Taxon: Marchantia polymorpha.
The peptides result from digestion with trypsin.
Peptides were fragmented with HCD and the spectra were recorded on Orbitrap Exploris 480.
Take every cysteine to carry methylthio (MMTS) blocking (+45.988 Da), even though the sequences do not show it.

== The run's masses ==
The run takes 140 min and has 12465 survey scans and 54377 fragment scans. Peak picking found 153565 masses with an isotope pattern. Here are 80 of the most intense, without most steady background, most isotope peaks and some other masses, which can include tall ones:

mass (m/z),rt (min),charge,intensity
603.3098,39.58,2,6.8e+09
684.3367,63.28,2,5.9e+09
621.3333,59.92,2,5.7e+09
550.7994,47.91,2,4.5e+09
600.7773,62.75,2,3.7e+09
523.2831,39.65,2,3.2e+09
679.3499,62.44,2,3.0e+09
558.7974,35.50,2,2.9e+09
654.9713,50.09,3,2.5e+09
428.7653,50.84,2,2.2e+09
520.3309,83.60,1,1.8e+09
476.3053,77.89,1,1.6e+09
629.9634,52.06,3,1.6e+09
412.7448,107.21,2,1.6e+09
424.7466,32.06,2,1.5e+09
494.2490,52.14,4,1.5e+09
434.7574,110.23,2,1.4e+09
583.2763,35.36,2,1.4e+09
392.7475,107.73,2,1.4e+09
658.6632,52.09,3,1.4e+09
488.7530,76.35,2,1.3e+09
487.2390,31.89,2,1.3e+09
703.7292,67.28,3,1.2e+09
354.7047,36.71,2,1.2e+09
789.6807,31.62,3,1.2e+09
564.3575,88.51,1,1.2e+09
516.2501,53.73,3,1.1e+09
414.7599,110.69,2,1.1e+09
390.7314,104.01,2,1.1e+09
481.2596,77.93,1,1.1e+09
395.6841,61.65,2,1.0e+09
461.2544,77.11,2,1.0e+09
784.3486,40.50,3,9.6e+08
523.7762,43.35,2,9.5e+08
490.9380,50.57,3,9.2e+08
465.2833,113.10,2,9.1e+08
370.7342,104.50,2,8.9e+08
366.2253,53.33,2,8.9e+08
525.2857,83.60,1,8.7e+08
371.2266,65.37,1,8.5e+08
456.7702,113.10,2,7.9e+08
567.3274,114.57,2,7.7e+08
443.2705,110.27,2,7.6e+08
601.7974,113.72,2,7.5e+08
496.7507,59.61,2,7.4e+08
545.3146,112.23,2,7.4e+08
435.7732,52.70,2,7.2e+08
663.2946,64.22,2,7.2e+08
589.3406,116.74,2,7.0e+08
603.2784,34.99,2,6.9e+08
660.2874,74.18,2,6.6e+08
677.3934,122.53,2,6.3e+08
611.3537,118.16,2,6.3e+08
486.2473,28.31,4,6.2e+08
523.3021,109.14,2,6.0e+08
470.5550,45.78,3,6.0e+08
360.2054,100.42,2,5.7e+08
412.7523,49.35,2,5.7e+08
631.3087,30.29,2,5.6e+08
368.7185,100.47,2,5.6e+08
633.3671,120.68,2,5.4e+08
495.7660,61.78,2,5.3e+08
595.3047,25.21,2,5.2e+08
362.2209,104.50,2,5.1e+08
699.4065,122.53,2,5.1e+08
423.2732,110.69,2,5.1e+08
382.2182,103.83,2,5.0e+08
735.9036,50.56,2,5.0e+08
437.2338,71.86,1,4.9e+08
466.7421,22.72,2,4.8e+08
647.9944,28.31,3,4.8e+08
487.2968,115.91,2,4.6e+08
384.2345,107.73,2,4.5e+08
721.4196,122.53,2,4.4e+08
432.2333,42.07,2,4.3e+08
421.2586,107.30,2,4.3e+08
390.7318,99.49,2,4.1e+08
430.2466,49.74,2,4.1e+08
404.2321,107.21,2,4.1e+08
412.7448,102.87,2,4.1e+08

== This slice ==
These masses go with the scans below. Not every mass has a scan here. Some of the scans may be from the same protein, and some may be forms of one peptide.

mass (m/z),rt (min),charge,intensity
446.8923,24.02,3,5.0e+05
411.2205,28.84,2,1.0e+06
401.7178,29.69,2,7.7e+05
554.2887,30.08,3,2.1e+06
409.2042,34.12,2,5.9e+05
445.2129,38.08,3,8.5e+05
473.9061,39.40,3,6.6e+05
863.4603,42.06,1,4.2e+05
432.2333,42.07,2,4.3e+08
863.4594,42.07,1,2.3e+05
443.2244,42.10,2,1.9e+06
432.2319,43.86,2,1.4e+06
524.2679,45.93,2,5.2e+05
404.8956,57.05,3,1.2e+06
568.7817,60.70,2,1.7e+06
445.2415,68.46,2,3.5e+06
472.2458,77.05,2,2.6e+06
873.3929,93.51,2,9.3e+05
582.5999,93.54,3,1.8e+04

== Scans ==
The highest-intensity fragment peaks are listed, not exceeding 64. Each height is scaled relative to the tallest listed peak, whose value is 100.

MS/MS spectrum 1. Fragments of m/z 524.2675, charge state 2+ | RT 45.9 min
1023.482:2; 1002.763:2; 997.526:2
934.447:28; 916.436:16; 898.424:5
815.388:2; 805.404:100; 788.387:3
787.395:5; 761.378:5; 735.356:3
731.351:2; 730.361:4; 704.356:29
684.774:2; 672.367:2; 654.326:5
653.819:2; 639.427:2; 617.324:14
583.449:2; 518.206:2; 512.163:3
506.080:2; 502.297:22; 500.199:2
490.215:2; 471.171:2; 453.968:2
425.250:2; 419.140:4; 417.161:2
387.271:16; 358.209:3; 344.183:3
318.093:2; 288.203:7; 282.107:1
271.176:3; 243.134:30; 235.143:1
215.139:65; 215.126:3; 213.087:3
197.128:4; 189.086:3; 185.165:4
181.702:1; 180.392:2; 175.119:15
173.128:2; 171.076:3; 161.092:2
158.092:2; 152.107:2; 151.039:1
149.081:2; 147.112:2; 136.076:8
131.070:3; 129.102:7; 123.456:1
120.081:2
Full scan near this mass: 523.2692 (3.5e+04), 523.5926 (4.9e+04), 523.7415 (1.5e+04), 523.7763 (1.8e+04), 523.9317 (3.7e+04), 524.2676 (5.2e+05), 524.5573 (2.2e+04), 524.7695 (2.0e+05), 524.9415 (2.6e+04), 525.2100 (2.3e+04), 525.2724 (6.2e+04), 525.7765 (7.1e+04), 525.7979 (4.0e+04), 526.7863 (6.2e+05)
Marked peaks: 175.119 y1, 288.203 y2, 387.271 y3, 502.297 y4, 617.324 y5, 704.356 y6, 805.404 y7, 934.447 y8, 243.134 b2, 344.183 b3, 158.092 y1-NH3, 271.176 y2-NH3, 787.395 y7-H2O, 916.436 y8-H2O, 215.139 a2, 161.092 int(TS-CO), 171.076 int(TS-H2O), 189.086 int(TS), 318.093 int(SDD), 417.161 int(SDDV), 419.140 int(TSDD)
Rank 1: LETSDDVIR
Posterior probability: 99%
Source protein: SEC7 domain-containing protein (AXG93_2637s1050, A0A176VEI4)

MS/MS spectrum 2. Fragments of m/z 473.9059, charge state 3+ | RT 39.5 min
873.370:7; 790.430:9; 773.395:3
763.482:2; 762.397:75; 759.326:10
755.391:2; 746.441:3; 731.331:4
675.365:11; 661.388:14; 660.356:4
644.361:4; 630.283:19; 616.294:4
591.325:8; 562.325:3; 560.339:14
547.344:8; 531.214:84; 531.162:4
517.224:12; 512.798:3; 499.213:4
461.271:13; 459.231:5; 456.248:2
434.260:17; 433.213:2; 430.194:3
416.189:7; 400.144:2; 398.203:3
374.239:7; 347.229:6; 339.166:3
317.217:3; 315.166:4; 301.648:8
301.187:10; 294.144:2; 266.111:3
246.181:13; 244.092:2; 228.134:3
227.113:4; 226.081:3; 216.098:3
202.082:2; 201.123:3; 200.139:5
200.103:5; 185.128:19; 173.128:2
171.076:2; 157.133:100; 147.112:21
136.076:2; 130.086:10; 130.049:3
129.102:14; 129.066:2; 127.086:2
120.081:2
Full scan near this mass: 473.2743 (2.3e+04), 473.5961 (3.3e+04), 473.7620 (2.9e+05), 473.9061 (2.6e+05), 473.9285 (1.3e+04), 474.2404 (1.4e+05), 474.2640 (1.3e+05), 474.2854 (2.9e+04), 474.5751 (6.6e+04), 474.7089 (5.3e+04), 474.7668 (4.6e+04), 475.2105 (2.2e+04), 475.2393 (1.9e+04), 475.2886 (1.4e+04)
Marked peaks: 147.112 y1, 246.181 y2, 347.229 y3, 434.260 y4, 547.344 y5, 661.388 y6, 790.430 y7, 416.189 b4, 531.214 b5, 266.111 b5 2+, 630.283 b6, 759.326 b7, 873.370 b8, 129.102 y1-H2O, 130.086 y1-NH3, 644.361 y6-NH3, 773.395 y7-NH3, 227.113 b2-NH3, 731.331 a7, 315.166 int(NLS), 456.248 int(VENL)
Rank 1: SRGDDVENLSTVK
Posterior probability: 99%
Source protein: Uncharacterized protein (AXG93_4456s1020, A0A176VQP5)

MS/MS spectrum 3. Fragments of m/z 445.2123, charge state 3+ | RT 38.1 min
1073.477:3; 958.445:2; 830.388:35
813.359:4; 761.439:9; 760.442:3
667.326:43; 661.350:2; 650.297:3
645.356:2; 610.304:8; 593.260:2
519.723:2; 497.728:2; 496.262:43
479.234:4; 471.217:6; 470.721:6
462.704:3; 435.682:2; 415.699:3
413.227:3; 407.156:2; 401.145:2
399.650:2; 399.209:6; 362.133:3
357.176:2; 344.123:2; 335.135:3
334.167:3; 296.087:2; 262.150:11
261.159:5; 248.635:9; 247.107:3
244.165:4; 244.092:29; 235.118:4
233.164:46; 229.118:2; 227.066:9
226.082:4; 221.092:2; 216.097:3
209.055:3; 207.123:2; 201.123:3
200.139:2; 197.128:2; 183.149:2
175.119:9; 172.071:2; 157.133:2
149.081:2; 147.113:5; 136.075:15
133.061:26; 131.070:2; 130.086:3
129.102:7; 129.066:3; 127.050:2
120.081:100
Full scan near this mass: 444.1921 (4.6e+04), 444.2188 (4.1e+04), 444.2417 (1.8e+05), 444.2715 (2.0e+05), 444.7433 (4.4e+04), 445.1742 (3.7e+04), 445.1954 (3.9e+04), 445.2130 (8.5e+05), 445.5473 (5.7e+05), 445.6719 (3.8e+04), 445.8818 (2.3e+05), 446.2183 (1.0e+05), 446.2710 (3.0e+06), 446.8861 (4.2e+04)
Marked peaks: 175.119 y1, 262.150 y2, 399.209 y3, 496.262 y4, 248.635 y4 2+, 610.304 y5, 667.326 y6, 334.167 y6 2+, 830.388 y7, 415.699 y7 2+, 958.445 y8, 1073.477 y9, 261.159 b2, 479.234 y4-NH3, 650.297 y6-NH3, 813.359 y7-NH3, 470.721 y8-H2O 2+, 471.217 y8-NH3 2+, 233.164 a2, 172.071 int(GN), 201.123 int(ID-CO), 207.123 int(PH-CO), 216.097 int(DQ-CO), 221.092 int(YG), 229.118 int(ID), 235.118 int(PH), 244.092 int(DQ), 335.135 int(YGN), 357.176 int(IDQ), 407.156 int(DQY), 120.081 imm F, 136.075 imm Y
Rank 1: FIDQYGNPHSR
Posterior probability: 99%
Source protein: cysteine desulfurase (AXG93_107s1240, A0A176WJF5)

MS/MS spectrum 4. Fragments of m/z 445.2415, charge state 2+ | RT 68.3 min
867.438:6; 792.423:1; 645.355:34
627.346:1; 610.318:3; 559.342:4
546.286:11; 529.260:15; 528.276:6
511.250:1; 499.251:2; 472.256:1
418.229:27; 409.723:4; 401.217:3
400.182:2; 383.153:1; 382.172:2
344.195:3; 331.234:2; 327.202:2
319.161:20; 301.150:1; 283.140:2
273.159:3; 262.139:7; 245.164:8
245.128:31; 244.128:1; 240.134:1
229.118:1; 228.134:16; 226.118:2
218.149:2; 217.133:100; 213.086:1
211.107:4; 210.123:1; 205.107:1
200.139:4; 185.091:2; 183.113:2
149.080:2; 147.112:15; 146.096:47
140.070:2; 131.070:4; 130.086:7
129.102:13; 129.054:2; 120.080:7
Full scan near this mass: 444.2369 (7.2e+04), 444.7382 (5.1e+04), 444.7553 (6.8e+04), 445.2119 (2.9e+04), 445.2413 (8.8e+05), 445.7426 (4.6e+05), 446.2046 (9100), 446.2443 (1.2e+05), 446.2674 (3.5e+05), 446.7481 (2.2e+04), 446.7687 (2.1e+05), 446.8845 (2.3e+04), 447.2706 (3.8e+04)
Marked peaks: 147.112 y1, 262.139 y2, 319.161 y3, 418.229 y4, 546.286 y5, 645.355 y6, 792.423 y7, 245.128 b2, 344.195 b3, 472.256 b4, 129.102 y1-H2O, 130.086 y1-NH3, 244.128 y2-H2O, 301.150 y3-H2O, 528.276 y5-H2O, 529.260 y5-NH3, 627.346 y6-H2O, 217.133 a2, 200.139 int(VQ-CO), 228.134 int(VQ), 327.202 int(VQV), 400.182 int(QVGD), 120.080 imm F
Rank 1: [+26.0157]-AFVQVGDK
Posterior probability: 85%
Source protein: Biotin carboxyl carrier protein of acetyl-CoA carboxylase (AXG93_3932s1090, A0A176VKB0)

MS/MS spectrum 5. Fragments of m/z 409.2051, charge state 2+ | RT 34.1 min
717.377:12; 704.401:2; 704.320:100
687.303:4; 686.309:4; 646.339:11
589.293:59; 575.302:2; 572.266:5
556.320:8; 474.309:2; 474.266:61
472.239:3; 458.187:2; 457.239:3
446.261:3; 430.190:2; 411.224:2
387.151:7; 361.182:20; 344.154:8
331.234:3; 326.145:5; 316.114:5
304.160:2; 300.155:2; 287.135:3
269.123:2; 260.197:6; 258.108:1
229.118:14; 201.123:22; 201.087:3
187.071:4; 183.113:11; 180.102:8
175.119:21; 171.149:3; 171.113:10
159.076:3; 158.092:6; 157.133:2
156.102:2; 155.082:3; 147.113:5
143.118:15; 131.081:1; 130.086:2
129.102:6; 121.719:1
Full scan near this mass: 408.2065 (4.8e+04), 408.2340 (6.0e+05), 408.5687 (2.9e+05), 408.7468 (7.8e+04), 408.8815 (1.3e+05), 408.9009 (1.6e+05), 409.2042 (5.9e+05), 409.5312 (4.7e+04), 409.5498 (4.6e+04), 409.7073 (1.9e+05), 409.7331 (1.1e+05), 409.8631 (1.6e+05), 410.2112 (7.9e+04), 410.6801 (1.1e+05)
Marked peaks: 175.119 y1, 304.160 y2, 361.182 y3, 474.266 y4, 589.293 y5, 704.320 y6, 229.118 b2, 158.092 y1-NH3, 287.135 y2-NH3, 344.154 y3-NH3, 457.239 y4-NH3, 572.266 y5-NH3, 686.309 y6-H2O, 201.123 a2, 143.118 int(LG-CO), 159.076 int(GE-CO), 171.113 int(LG), 187.071 int(GE), 300.155 int(LGE)
Rank 1: IDDLGER
Posterior probability: 99%
Source protein: Uncharacterized protein (Mp_3g21250, A0AAF6B364)

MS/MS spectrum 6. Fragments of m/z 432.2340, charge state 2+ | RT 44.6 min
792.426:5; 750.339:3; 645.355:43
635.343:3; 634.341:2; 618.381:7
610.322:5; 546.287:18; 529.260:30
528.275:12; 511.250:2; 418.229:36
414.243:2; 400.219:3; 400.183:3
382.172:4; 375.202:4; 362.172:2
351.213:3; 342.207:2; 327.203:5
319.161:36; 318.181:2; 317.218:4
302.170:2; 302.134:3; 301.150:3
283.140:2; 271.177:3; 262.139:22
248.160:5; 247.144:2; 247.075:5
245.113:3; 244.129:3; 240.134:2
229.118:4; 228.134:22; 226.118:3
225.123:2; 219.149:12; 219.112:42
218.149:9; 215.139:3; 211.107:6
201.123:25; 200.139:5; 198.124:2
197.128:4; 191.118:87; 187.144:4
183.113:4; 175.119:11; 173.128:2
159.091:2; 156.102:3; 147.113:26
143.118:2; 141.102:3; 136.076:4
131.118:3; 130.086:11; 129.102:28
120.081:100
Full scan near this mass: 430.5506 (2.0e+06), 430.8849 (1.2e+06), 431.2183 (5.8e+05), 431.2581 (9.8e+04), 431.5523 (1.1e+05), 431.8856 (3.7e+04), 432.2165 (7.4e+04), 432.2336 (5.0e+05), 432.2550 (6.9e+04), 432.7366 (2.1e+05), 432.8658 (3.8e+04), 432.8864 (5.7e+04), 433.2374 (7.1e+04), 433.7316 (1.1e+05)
Against scan 4, this peptide measures about 26.01 Da lighter. Recurring here: that scan's y1, y2, y3, y4, y5, y6 and y7. Moved by the same mass: scan 4's b2 to 219.112, b3 to 318.181.
Marked peaks: 147.113 y1, 262.139 y2, 319.161 y3, 418.229 y4, 546.287 y5, 645.355 y6, 792.426 y7, 219.112 b2, 318.181 b3, 129.102 y1-H2O, 130.086 y1-NH3, 244.129 y2-H2O, 245.113 y2-NH3, 301.150 y3-H2O, 302.134 y3-NH3, 400.219 y4-H2O, 529.260 y5-NH3, 528.275 b5-NH3, 191.118 a2, 200.139 int(VQ-CO), 219.149 int(FV-CO), 228.134 int(VQ), 247.144 int(FV), 327.203 int(VQV), 375.202 int(FVQ), 400.183 int(QVGD), 120.081 imm F
Rank 1: AFVQVGDK
Posterior probability: 99%
Source protein: Biotin carboxyl carrier protein of acetyl-CoA carboxylase (AXG93_3932s1090, A0A176VKB0)

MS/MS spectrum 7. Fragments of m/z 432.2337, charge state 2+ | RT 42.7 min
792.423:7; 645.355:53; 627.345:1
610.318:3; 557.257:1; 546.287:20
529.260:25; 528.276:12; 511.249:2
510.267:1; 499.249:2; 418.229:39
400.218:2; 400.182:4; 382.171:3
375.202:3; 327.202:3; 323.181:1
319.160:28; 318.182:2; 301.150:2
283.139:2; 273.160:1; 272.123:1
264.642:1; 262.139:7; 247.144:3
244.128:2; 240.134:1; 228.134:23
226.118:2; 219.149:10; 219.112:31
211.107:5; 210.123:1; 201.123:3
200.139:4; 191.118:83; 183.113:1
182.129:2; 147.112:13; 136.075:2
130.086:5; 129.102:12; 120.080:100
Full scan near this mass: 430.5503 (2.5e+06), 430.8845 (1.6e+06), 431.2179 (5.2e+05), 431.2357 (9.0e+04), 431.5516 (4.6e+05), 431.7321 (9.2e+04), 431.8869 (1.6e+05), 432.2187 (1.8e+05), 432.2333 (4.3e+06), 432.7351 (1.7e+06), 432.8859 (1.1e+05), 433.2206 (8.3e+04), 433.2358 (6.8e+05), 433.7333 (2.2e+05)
The same precursor as scan 6, but 2 min earlier. Shared peaks include that scan's b3, y1, y2, y3, y4, y5, y6 and y7.
Marked peaks: 147.112 y1, 262.139 y2, 319.160 y3, 418.229 y4, 546.287 y5, 645.355 y6, 323.181 y6 2+, 792.423 y7, 219.112 b2, 318.182 b3, 129.102 y1-H2O, 130.086 y1-NH3, 244.128 y2-H2O, 301.150 y3-H2O, 400.218 y4-H2O, 529.260 y5-NH3, 264.642 y5-H2O 2+, 627.345 y6-H2O, 528.276 b5-NH3, 191.118 a2, 200.139 int(VQ-CO), 219.149 int(FV-CO), 228.134 int(VQ), 247.144 int(FV), 272.123 int(VGD), 327.202 int(VQV), 375.202 int(FVQ), 400.182 int(QVGD), 120.080 imm F
Rank 1: AFVQVGDK
Posterior probability: 99%
Source protein: Biotin carboxyl carrier protein of acetyl-CoA carboxylase (AXG93_3932s1090, A0A176VKB0)

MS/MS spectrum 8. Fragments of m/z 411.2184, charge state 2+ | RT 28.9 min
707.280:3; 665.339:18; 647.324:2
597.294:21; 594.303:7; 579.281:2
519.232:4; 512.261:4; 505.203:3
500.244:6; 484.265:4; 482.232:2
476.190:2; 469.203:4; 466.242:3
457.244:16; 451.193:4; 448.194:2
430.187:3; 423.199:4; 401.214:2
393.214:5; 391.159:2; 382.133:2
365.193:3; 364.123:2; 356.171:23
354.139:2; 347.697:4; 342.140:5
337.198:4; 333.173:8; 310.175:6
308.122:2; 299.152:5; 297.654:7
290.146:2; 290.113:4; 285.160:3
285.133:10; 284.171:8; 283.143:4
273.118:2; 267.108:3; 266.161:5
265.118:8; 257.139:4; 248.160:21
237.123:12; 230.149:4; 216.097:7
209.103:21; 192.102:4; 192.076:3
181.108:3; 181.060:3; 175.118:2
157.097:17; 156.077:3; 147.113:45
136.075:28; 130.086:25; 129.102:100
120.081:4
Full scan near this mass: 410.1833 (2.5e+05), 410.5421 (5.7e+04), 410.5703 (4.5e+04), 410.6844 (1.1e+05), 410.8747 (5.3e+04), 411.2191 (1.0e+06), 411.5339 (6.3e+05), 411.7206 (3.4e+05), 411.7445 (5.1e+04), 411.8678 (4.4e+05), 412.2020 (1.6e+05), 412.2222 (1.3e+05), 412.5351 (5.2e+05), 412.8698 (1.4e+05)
Marked peaks: 147.113 y1, 310.175 y2, 457.244 y3, 594.303 y4, 297.654 y4 2+, 665.339 y5, 333.173 y5 2+, 157.097 b2, 365.193 b4, 512.261 b5, 130.086 y1-NH3, 129.102 a2, 337.198 a4, 484.265 a5, 181.108 int(AH-CO), 209.103 int(AH), 257.139 int(HF-CO), 285.133 int(HF), 356.171 int(AHF), 448.194 int(HFY), 519.232 int(AHFY), 120.081 imm F, 136.075 imm Y
Rank 1: GVAHFYK
Posterior probability: 99%
Source protein: cysteine desulfurase (AXG93_107s1240, A0A176WJF5)

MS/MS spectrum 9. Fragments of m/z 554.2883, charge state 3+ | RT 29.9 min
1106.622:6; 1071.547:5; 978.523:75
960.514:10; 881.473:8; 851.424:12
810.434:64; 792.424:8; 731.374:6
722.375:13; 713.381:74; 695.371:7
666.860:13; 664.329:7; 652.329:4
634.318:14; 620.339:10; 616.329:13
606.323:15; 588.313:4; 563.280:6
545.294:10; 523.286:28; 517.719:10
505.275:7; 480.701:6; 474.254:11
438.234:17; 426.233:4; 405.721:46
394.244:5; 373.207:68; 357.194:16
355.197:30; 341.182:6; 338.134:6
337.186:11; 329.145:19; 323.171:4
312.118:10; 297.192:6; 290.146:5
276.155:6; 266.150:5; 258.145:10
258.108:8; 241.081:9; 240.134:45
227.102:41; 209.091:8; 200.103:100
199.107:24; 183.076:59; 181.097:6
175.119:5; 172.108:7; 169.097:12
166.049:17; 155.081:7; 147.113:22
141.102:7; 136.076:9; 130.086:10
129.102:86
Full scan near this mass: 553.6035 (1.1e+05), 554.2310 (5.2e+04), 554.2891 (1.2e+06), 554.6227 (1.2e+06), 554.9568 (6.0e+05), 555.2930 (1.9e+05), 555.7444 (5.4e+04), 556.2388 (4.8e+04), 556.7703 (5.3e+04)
Marked peaks: 147.113 y1, 276.155 y2, 373.207 y3, 474.254 y4, 545.294 y5, 616.329 y6, 713.381 y7, 357.194 y7 2+, 810.434 y8, 405.721 y8 2+, 881.473 y9, 978.523 y10, 1106.622 y11, 666.860 y13 2+, 731.374 y14 2+, 200.103 b2, 329.145 b3, 851.424 b8, 129.102 y1-H2O, 130.086 y1-NH3, 258.145 y2-H2O, 355.197 y3-H2O, 695.371 y7-H2O, 792.424 y8-H2O, 960.514 y10-H2O, 722.375 y14-H2O 2+, 183.076 b2-NH3, 312.118 b3-NH3, 172.108 a2, 141.102 int(PA-CO), 169.097 int(PA), 181.097 int(TP-H2O), 199.107 int(TP), 209.091 int(EP-H2O), 227.102 int(EP), 240.134 int(PAA), 258.108 int(QE), 266.150 int(PAP), 297.192 int(KPA), 337.186 int(APPA), 341.182 int(PAAT), 394.244 int(KPAP), 426.233 int(EKPA), 438.234 int(PPAAT), 505.275 int(PAPPAA), 523.286 int(PEKPA), 620.339 int(PEKPAP)
Rank 1: AQEPEKPAPPAATPEK
Posterior probability: 99%
Source protein: Selenoprotein H (AXG93_17s1070, A0A176VHG2)

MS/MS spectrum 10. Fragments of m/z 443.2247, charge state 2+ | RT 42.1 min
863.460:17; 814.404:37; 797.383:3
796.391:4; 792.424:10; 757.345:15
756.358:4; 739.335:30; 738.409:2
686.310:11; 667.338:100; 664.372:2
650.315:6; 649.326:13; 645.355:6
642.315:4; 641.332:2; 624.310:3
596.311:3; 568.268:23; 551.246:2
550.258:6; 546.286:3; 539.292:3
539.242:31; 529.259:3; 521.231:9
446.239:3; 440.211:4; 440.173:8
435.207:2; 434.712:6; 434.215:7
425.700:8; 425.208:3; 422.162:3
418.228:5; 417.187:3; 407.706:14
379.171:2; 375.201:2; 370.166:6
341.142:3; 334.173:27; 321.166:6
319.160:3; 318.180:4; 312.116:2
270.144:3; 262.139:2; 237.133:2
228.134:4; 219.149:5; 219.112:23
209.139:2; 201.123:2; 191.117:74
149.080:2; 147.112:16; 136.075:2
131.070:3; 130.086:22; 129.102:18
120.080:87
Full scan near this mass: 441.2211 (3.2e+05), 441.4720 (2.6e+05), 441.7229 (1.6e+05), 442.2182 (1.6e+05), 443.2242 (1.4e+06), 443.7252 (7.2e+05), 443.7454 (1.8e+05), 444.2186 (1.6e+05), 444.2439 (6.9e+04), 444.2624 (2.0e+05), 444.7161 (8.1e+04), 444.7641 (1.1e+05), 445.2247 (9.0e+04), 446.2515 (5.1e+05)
Marked peaks: no assignments
Rank 1: unassigned

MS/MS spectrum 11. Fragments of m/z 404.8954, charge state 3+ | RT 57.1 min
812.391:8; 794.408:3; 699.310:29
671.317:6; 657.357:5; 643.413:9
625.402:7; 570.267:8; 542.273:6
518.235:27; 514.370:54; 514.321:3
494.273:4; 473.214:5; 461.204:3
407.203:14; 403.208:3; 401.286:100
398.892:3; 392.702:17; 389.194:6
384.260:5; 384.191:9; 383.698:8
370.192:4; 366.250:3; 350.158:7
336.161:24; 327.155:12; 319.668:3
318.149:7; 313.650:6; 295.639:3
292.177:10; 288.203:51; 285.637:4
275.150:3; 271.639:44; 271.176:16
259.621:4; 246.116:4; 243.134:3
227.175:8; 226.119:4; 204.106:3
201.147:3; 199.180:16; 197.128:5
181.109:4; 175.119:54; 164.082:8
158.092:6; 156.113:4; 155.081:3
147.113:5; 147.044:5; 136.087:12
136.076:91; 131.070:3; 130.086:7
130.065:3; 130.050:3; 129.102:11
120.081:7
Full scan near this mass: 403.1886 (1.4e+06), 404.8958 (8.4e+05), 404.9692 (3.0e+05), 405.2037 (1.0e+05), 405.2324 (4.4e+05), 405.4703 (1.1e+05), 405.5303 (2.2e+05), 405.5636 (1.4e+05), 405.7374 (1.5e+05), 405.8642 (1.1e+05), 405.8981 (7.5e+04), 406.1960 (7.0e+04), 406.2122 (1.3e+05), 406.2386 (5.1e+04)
Marked peaks: 175.119 y1, 288.203 y2, 401.286 y3, 201.147 y3 2+, 514.370 y4, 643.413 y5, 164.082 b1, 292.177 b2, 407.203 b3, 204.106 b3 2+, 570.267 b4, 285.637 b4 2+, 699.310 b5, 350.158 b5 2+, 812.391 b6, 158.092 y1-NH3, 271.176 y2-NH3, 384.260 y3-NH3, 625.402 y5-H2O, 275.150 b2-NH3, 389.194 b3-H2O, 136.087 a1, 542.273 a4, 671.317 a5, 398.892 prec-H2O 3+, 199.180 int(II-CO), 227.175 int(II), 243.134 int(EI), 136.076 imm Y
Rank 1: [+26.0157]-HKDYEIIIR
Posterior probability: 85%
Source protein: Biotin carboxyl carrier protein of acetyl-CoA carboxylase (AXG93_3932s1090, A0A176VKB0)

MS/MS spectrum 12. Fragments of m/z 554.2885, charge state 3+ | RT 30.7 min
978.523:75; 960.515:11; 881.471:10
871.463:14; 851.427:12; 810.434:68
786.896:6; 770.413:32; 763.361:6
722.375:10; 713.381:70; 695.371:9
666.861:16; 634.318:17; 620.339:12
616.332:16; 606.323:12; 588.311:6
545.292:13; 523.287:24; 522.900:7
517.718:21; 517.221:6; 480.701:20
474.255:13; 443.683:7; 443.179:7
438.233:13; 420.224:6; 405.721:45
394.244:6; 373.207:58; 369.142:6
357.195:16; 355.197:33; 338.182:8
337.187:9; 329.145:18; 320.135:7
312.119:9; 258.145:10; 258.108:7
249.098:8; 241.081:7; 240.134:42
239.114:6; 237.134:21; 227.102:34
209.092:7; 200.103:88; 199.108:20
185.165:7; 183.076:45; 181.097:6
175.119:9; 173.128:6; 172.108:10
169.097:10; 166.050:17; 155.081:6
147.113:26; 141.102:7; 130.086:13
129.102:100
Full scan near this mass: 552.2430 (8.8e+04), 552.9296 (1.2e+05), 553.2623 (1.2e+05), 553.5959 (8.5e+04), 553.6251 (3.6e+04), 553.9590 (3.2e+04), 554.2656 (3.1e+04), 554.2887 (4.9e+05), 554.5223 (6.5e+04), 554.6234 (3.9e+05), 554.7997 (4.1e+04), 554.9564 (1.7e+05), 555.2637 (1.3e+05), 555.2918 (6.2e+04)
The same precursor as scan 9. Recurring here: scan 9's y6, y7, y7 2+, y8, y8 2+, y9, y10 and y13 2+.
Marked peaks: 147.113 y1, 373.207 y3, 474.255 y4, 545.292 y5, 616.332 y6, 713.381 y7, 357.195 y7 2+, 810.434 y8, 405.721 y8 2+, 881.471 y9, 978.523 y10, 666.861 y13 2+, 200.103 b2, 329.145 b3, 851.427 b8, 129.102 y1-H2O, 130.086 y1-NH3, 258.145 y2-H2O, 355.197 y3-H2O, 695.371 y7-H2O, 960.515 y10-H2O, 722.375 y14-H2O 2+, 786.896 y15-NH3 2+, 183.076 b2-NH3, 312.119 b3-NH3, 763.361 b7-NH3, 172.108 a2, 141.102 int(PA-CO), 169.097 int(PA), 181.097 int(TP-H2O), 199.108 int(TP), 209.092 int(EP-H2O), 227.102 int(EP), 240.134 int(PAA), 258.108 int(QE), 337.187 int(APPA), 394.244 int(KPAP), 438.233 int(PPAAT), 523.287 int(PEKPA), 620.339 int(PEKPAP)
Rank 1: AQEPEKPAPPAATPEK
Posterior probability: 99%
Source protein: Selenoprotein H (AXG93_17s1070, A0A176VHG2)

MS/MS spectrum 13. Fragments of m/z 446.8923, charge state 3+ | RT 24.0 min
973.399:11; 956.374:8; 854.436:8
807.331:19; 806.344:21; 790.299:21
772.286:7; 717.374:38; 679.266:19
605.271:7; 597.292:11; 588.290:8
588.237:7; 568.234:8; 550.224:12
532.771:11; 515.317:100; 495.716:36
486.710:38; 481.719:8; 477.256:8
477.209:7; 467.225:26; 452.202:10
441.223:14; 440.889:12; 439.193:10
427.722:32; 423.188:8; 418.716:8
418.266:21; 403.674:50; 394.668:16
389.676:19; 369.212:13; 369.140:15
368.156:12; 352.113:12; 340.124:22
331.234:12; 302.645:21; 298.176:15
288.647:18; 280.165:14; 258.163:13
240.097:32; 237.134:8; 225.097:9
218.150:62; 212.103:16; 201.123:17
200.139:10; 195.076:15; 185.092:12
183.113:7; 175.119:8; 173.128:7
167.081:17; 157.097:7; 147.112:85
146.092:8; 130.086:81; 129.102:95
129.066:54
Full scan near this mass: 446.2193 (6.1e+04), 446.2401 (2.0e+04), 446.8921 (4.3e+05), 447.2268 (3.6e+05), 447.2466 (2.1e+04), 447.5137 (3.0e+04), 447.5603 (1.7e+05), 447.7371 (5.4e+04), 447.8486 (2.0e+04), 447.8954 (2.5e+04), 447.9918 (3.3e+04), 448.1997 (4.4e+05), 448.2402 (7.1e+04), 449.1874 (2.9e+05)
Marked peaks: 147.112 y1, 218.150 y2, 331.234 y3, 418.266 y4, 515.317 y5, 258.163 y5 2+, 717.374 y7, 854.436 y8, 427.722 y8 2+, 477.256 y9 2+, 129.102 y1-H2O, 130.086 y1-NH3, 200.139 y2-H2O, 201.123 y2-NH3, 418.716 y8-H2O 2+, 532.771 y10-H2O 2+, 597.292 y11-NH3 2+, 240.097 b2-NH3, 368.156 b3-H2O, 369.140 b3-NH3, 467.225 b4-H2O, 605.271 b5-NH3, 302.645 b5-H2O 2+, 806.344 b7-H2O, 807.331 b7-NH3, 403.674 b7-H2O 2+, 452.202 b8-H2O 2+, 495.716 b9-H2O 2+, 440.889 prec-H2O 3+, 157.097 int(PS-CO), 167.081 int(PS-H2O), 185.092 int(PS), 225.097 int(HS), 237.134 int(VH), 280.165 int(PSL-H2O), 298.176 int(PSL), 340.124 int(HSD), 369.212 int(PSLA), 439.193 int(VHSD), 441.223 prec-H2O 3+ isotope
Rank 1: QQEVHSDPSLAK
Posterior probability: 99%
Source protein: Uncharacterized protein (AXG93_2841s1040, A0A176WSI4)

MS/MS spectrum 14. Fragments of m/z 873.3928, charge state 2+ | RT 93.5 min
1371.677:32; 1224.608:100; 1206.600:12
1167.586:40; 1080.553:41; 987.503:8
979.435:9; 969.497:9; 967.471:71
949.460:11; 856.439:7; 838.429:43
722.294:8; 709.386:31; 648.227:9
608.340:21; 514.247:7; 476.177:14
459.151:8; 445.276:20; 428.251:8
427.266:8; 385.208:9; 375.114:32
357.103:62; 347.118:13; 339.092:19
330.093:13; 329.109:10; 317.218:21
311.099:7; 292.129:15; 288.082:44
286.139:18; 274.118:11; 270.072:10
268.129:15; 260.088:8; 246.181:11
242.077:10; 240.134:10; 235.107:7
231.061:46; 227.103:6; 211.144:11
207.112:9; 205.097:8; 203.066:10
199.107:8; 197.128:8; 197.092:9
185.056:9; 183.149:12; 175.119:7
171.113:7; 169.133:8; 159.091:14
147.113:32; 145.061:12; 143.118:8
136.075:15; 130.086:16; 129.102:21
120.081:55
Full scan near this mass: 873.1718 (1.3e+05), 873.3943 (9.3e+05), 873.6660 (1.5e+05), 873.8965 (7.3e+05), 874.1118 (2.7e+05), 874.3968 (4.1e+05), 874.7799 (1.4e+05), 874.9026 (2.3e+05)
Marked peaks: 147.113 y1, 246.181 y2, 317.218 y3, 445.276 y4, 608.340 y5, 709.386 y6, 838.429 y7, 967.471 y8, 1080.553 y9, 1167.586 y10, 1224.608 y11, 1371.677 y12, 231.061 b2, 288.082 b3, 375.114 b4, 129.102 y1-H2O, 130.086 y1-NH3, 427.266 y4-H2O, 428.251 y4-NH3, 949.460 y8-H2O, 1206.600 y11-H2O, 270.072 b3-H2O, 357.103 b4-H2O, 648.227 b7-H2O, 203.066 a2, 260.088 a3, 347.118 a4, 143.118 int(AV-CO), 145.061 int(GS), 171.113 int(AV), 205.097 int(FG), 207.112 int(SF-CO), 235.107 int(SF), 292.129 int(YQ), 120.081 imm F, 136.075 imm Y
Rank 1: DDGSFGSLEETYQAVK
Posterior probability: 99%
Source protein: Dolichyl-diphosphooligosaccharide--protein glycosyltransferase subunit 2 (AXG93_3105s1190, A0A176WLM7)

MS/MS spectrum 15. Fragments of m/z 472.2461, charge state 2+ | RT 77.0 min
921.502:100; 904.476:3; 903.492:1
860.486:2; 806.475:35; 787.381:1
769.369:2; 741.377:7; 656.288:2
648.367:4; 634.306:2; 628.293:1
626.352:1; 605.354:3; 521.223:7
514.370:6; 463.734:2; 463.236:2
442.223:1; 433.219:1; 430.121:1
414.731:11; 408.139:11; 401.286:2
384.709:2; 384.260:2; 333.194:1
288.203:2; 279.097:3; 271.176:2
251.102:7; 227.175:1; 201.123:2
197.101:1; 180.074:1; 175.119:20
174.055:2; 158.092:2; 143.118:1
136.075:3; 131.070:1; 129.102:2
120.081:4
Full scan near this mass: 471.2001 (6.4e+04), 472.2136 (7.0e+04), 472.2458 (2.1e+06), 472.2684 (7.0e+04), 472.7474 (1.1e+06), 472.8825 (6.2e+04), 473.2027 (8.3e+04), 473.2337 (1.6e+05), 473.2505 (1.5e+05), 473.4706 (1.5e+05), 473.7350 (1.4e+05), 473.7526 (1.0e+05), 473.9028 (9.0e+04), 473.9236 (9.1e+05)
Relative to scan 11, this peptide measures about 269.19 Da lighter. Recurring here: that scan's y1, y2, y3 and y4. Moved by the same mass: that scan's b5 to 430.121 (b3 here).
Marked peaks: 175.119 y1, 288.203 y2, 401.286 y3, 514.370 y4, 806.475 y6, 430.121 b3, 656.288 b5, 769.369 b6, 158.092 y1-NH3, 271.176 y2-NH3, 384.260 y3-NH3, 628.293 a5, 741.377 a6, 463.236 prec-H2O 2+, 463.734 prec-NH3 2+, 136.075 imm Y
Rank 1: DYEIIIR + a sodium ion in place of a proton (+21.982 Da) (site open)
Posterior probability: 90%
Source protein: Biotin carboxyl carrier protein of acetyl-CoA carboxylase (AXG93_3932s1090, A0A176VKB0)

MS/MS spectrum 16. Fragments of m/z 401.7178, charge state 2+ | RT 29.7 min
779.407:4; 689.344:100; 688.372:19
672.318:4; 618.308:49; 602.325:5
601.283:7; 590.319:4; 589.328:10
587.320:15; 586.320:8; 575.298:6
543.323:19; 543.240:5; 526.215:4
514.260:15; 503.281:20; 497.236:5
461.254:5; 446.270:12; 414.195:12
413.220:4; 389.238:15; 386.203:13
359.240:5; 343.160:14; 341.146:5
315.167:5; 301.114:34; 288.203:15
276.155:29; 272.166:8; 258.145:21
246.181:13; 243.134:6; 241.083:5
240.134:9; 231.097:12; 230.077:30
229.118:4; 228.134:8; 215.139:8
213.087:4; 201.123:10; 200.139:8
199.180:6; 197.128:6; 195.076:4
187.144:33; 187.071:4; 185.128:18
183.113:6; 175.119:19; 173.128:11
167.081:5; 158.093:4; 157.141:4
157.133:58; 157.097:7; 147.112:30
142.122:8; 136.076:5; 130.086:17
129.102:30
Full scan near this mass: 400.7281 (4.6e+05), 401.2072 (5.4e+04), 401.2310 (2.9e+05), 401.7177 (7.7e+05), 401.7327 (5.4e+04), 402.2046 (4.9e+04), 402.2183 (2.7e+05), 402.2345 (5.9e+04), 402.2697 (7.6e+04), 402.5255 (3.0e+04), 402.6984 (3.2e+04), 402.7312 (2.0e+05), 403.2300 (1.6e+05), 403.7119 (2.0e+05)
Marked peaks: 147.112 y1, 276.155 y2, 389.238 y3, 503.281 y4, 618.308 y5, 689.344 y6, 185.128 b2, 414.195 b4, 129.102 y1-H2O, 130.086 y1-NH3, 258.145 y2-H2O, 601.283 y5-NH3, 672.318 y6-NH3, 157.133 a2, 386.203 a4, 187.071 int(AD), 200.139 int(NL-CO), 215.139 int(LE-CO), 228.134 int(NL), 230.077 int(DN), 243.134 int(LE), 301.114 int(ADN), 343.160 int(DNL)
Rank 1: LADNLEK
Posterior probability: 98%
Source protein: Uncharacterized protein (Mp_3g21250, A0AAF6B364)

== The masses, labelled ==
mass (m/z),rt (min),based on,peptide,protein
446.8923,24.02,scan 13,QQEVHSDPSLAK,Uncharacterized protein (A0A176WSI4)
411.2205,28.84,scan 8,GVAHFYK,cysteine desulfurase (A0A176WJF5)
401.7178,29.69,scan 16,LADNLEK,Uncharacterized protein (A0AAF6B364)
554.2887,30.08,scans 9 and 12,AQEPEKPAPPAATPEK,Selenoprotein H (A0A176VHG2)
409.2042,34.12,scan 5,IDDLGER,Uncharacterized protein (A0AAF6B364)
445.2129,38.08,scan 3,FIDQYGNPHSR,cysteine desulfurase (A0A176WJF5)
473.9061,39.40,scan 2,SRGDDVENLSTVK,Uncharacterized protein (A0A176VQP5)
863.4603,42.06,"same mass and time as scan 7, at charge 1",AFVQVGDK,Biotin carboxyl carrier protein of acetyl-CoA carboxylase (A0A176VKB0)
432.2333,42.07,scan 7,AFVQVGDK,Biotin carboxyl carrier protein of acetyl-CoA carboxylase (A0A176VKB0)
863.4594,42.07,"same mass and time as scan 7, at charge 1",AFVQVGDK,Biotin carboxyl carrier protein of acetyl-CoA carboxylase (A0A176VKB0)
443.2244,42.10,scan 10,unknown,-
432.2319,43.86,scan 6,AFVQVGDK,Biotin carboxyl carrier protein of acetyl-CoA carboxylase (A0A176VKB0)
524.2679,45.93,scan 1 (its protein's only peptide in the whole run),LETSDDVIR,SEC7 domain-containing protein (A0A176VEI4) (rests on one peptide)
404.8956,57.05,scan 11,[+26.0157]-HKDYEIIIR,Biotin carboxyl carrier protein of acetyl-CoA carboxylase (A0A176VKB0)
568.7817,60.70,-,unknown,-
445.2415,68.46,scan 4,[+26.0157]-AFVQVGDK,Biotin carboxyl carrier protein of acetyl-CoA carboxylase (A0A176VKB0)
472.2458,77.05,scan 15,DYEIIIR + a sodium ion in place of a proton (+21.982 Da) (site open),Biotin carboxyl carrier protein of acetyl-CoA carboxylase (A0A176VKB0)
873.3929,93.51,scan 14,DDGSFGSLEETYQAVK,Dolichyl-diphosphooligosaccharide--protein glycosyltransferase subunit 2 (A0A176WLM7)
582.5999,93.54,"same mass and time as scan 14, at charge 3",DDGSFGSLEETYQAVK,Dolichyl-diphosphooligosaccharide--protein glycosyltransferase subunit 2 (A0A176WLM7)

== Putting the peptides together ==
- Scans 3 and 8: 2 peptides of cysteine desulfurase (AXG93_107s1240, A0A176WJF5). These scans cover residues 99-109 and 155-161 of its 641 residues.
- Scans 4, 6, 7, 11 and 15: 3 peptides of Biotin carboxyl carrier protein of acetyl-CoA carboxylase (AXG93_3932s1090, A0A176VKB0). These scans cover residues 125-133 and 219-226 of its 275 residues.
- Scans 5 and 16: 2 peptides of Uncharacterized protein (Mp_3g21250, A0AAF6B364). These scans cover residues 35-41 and 274-280 of its 531 residues.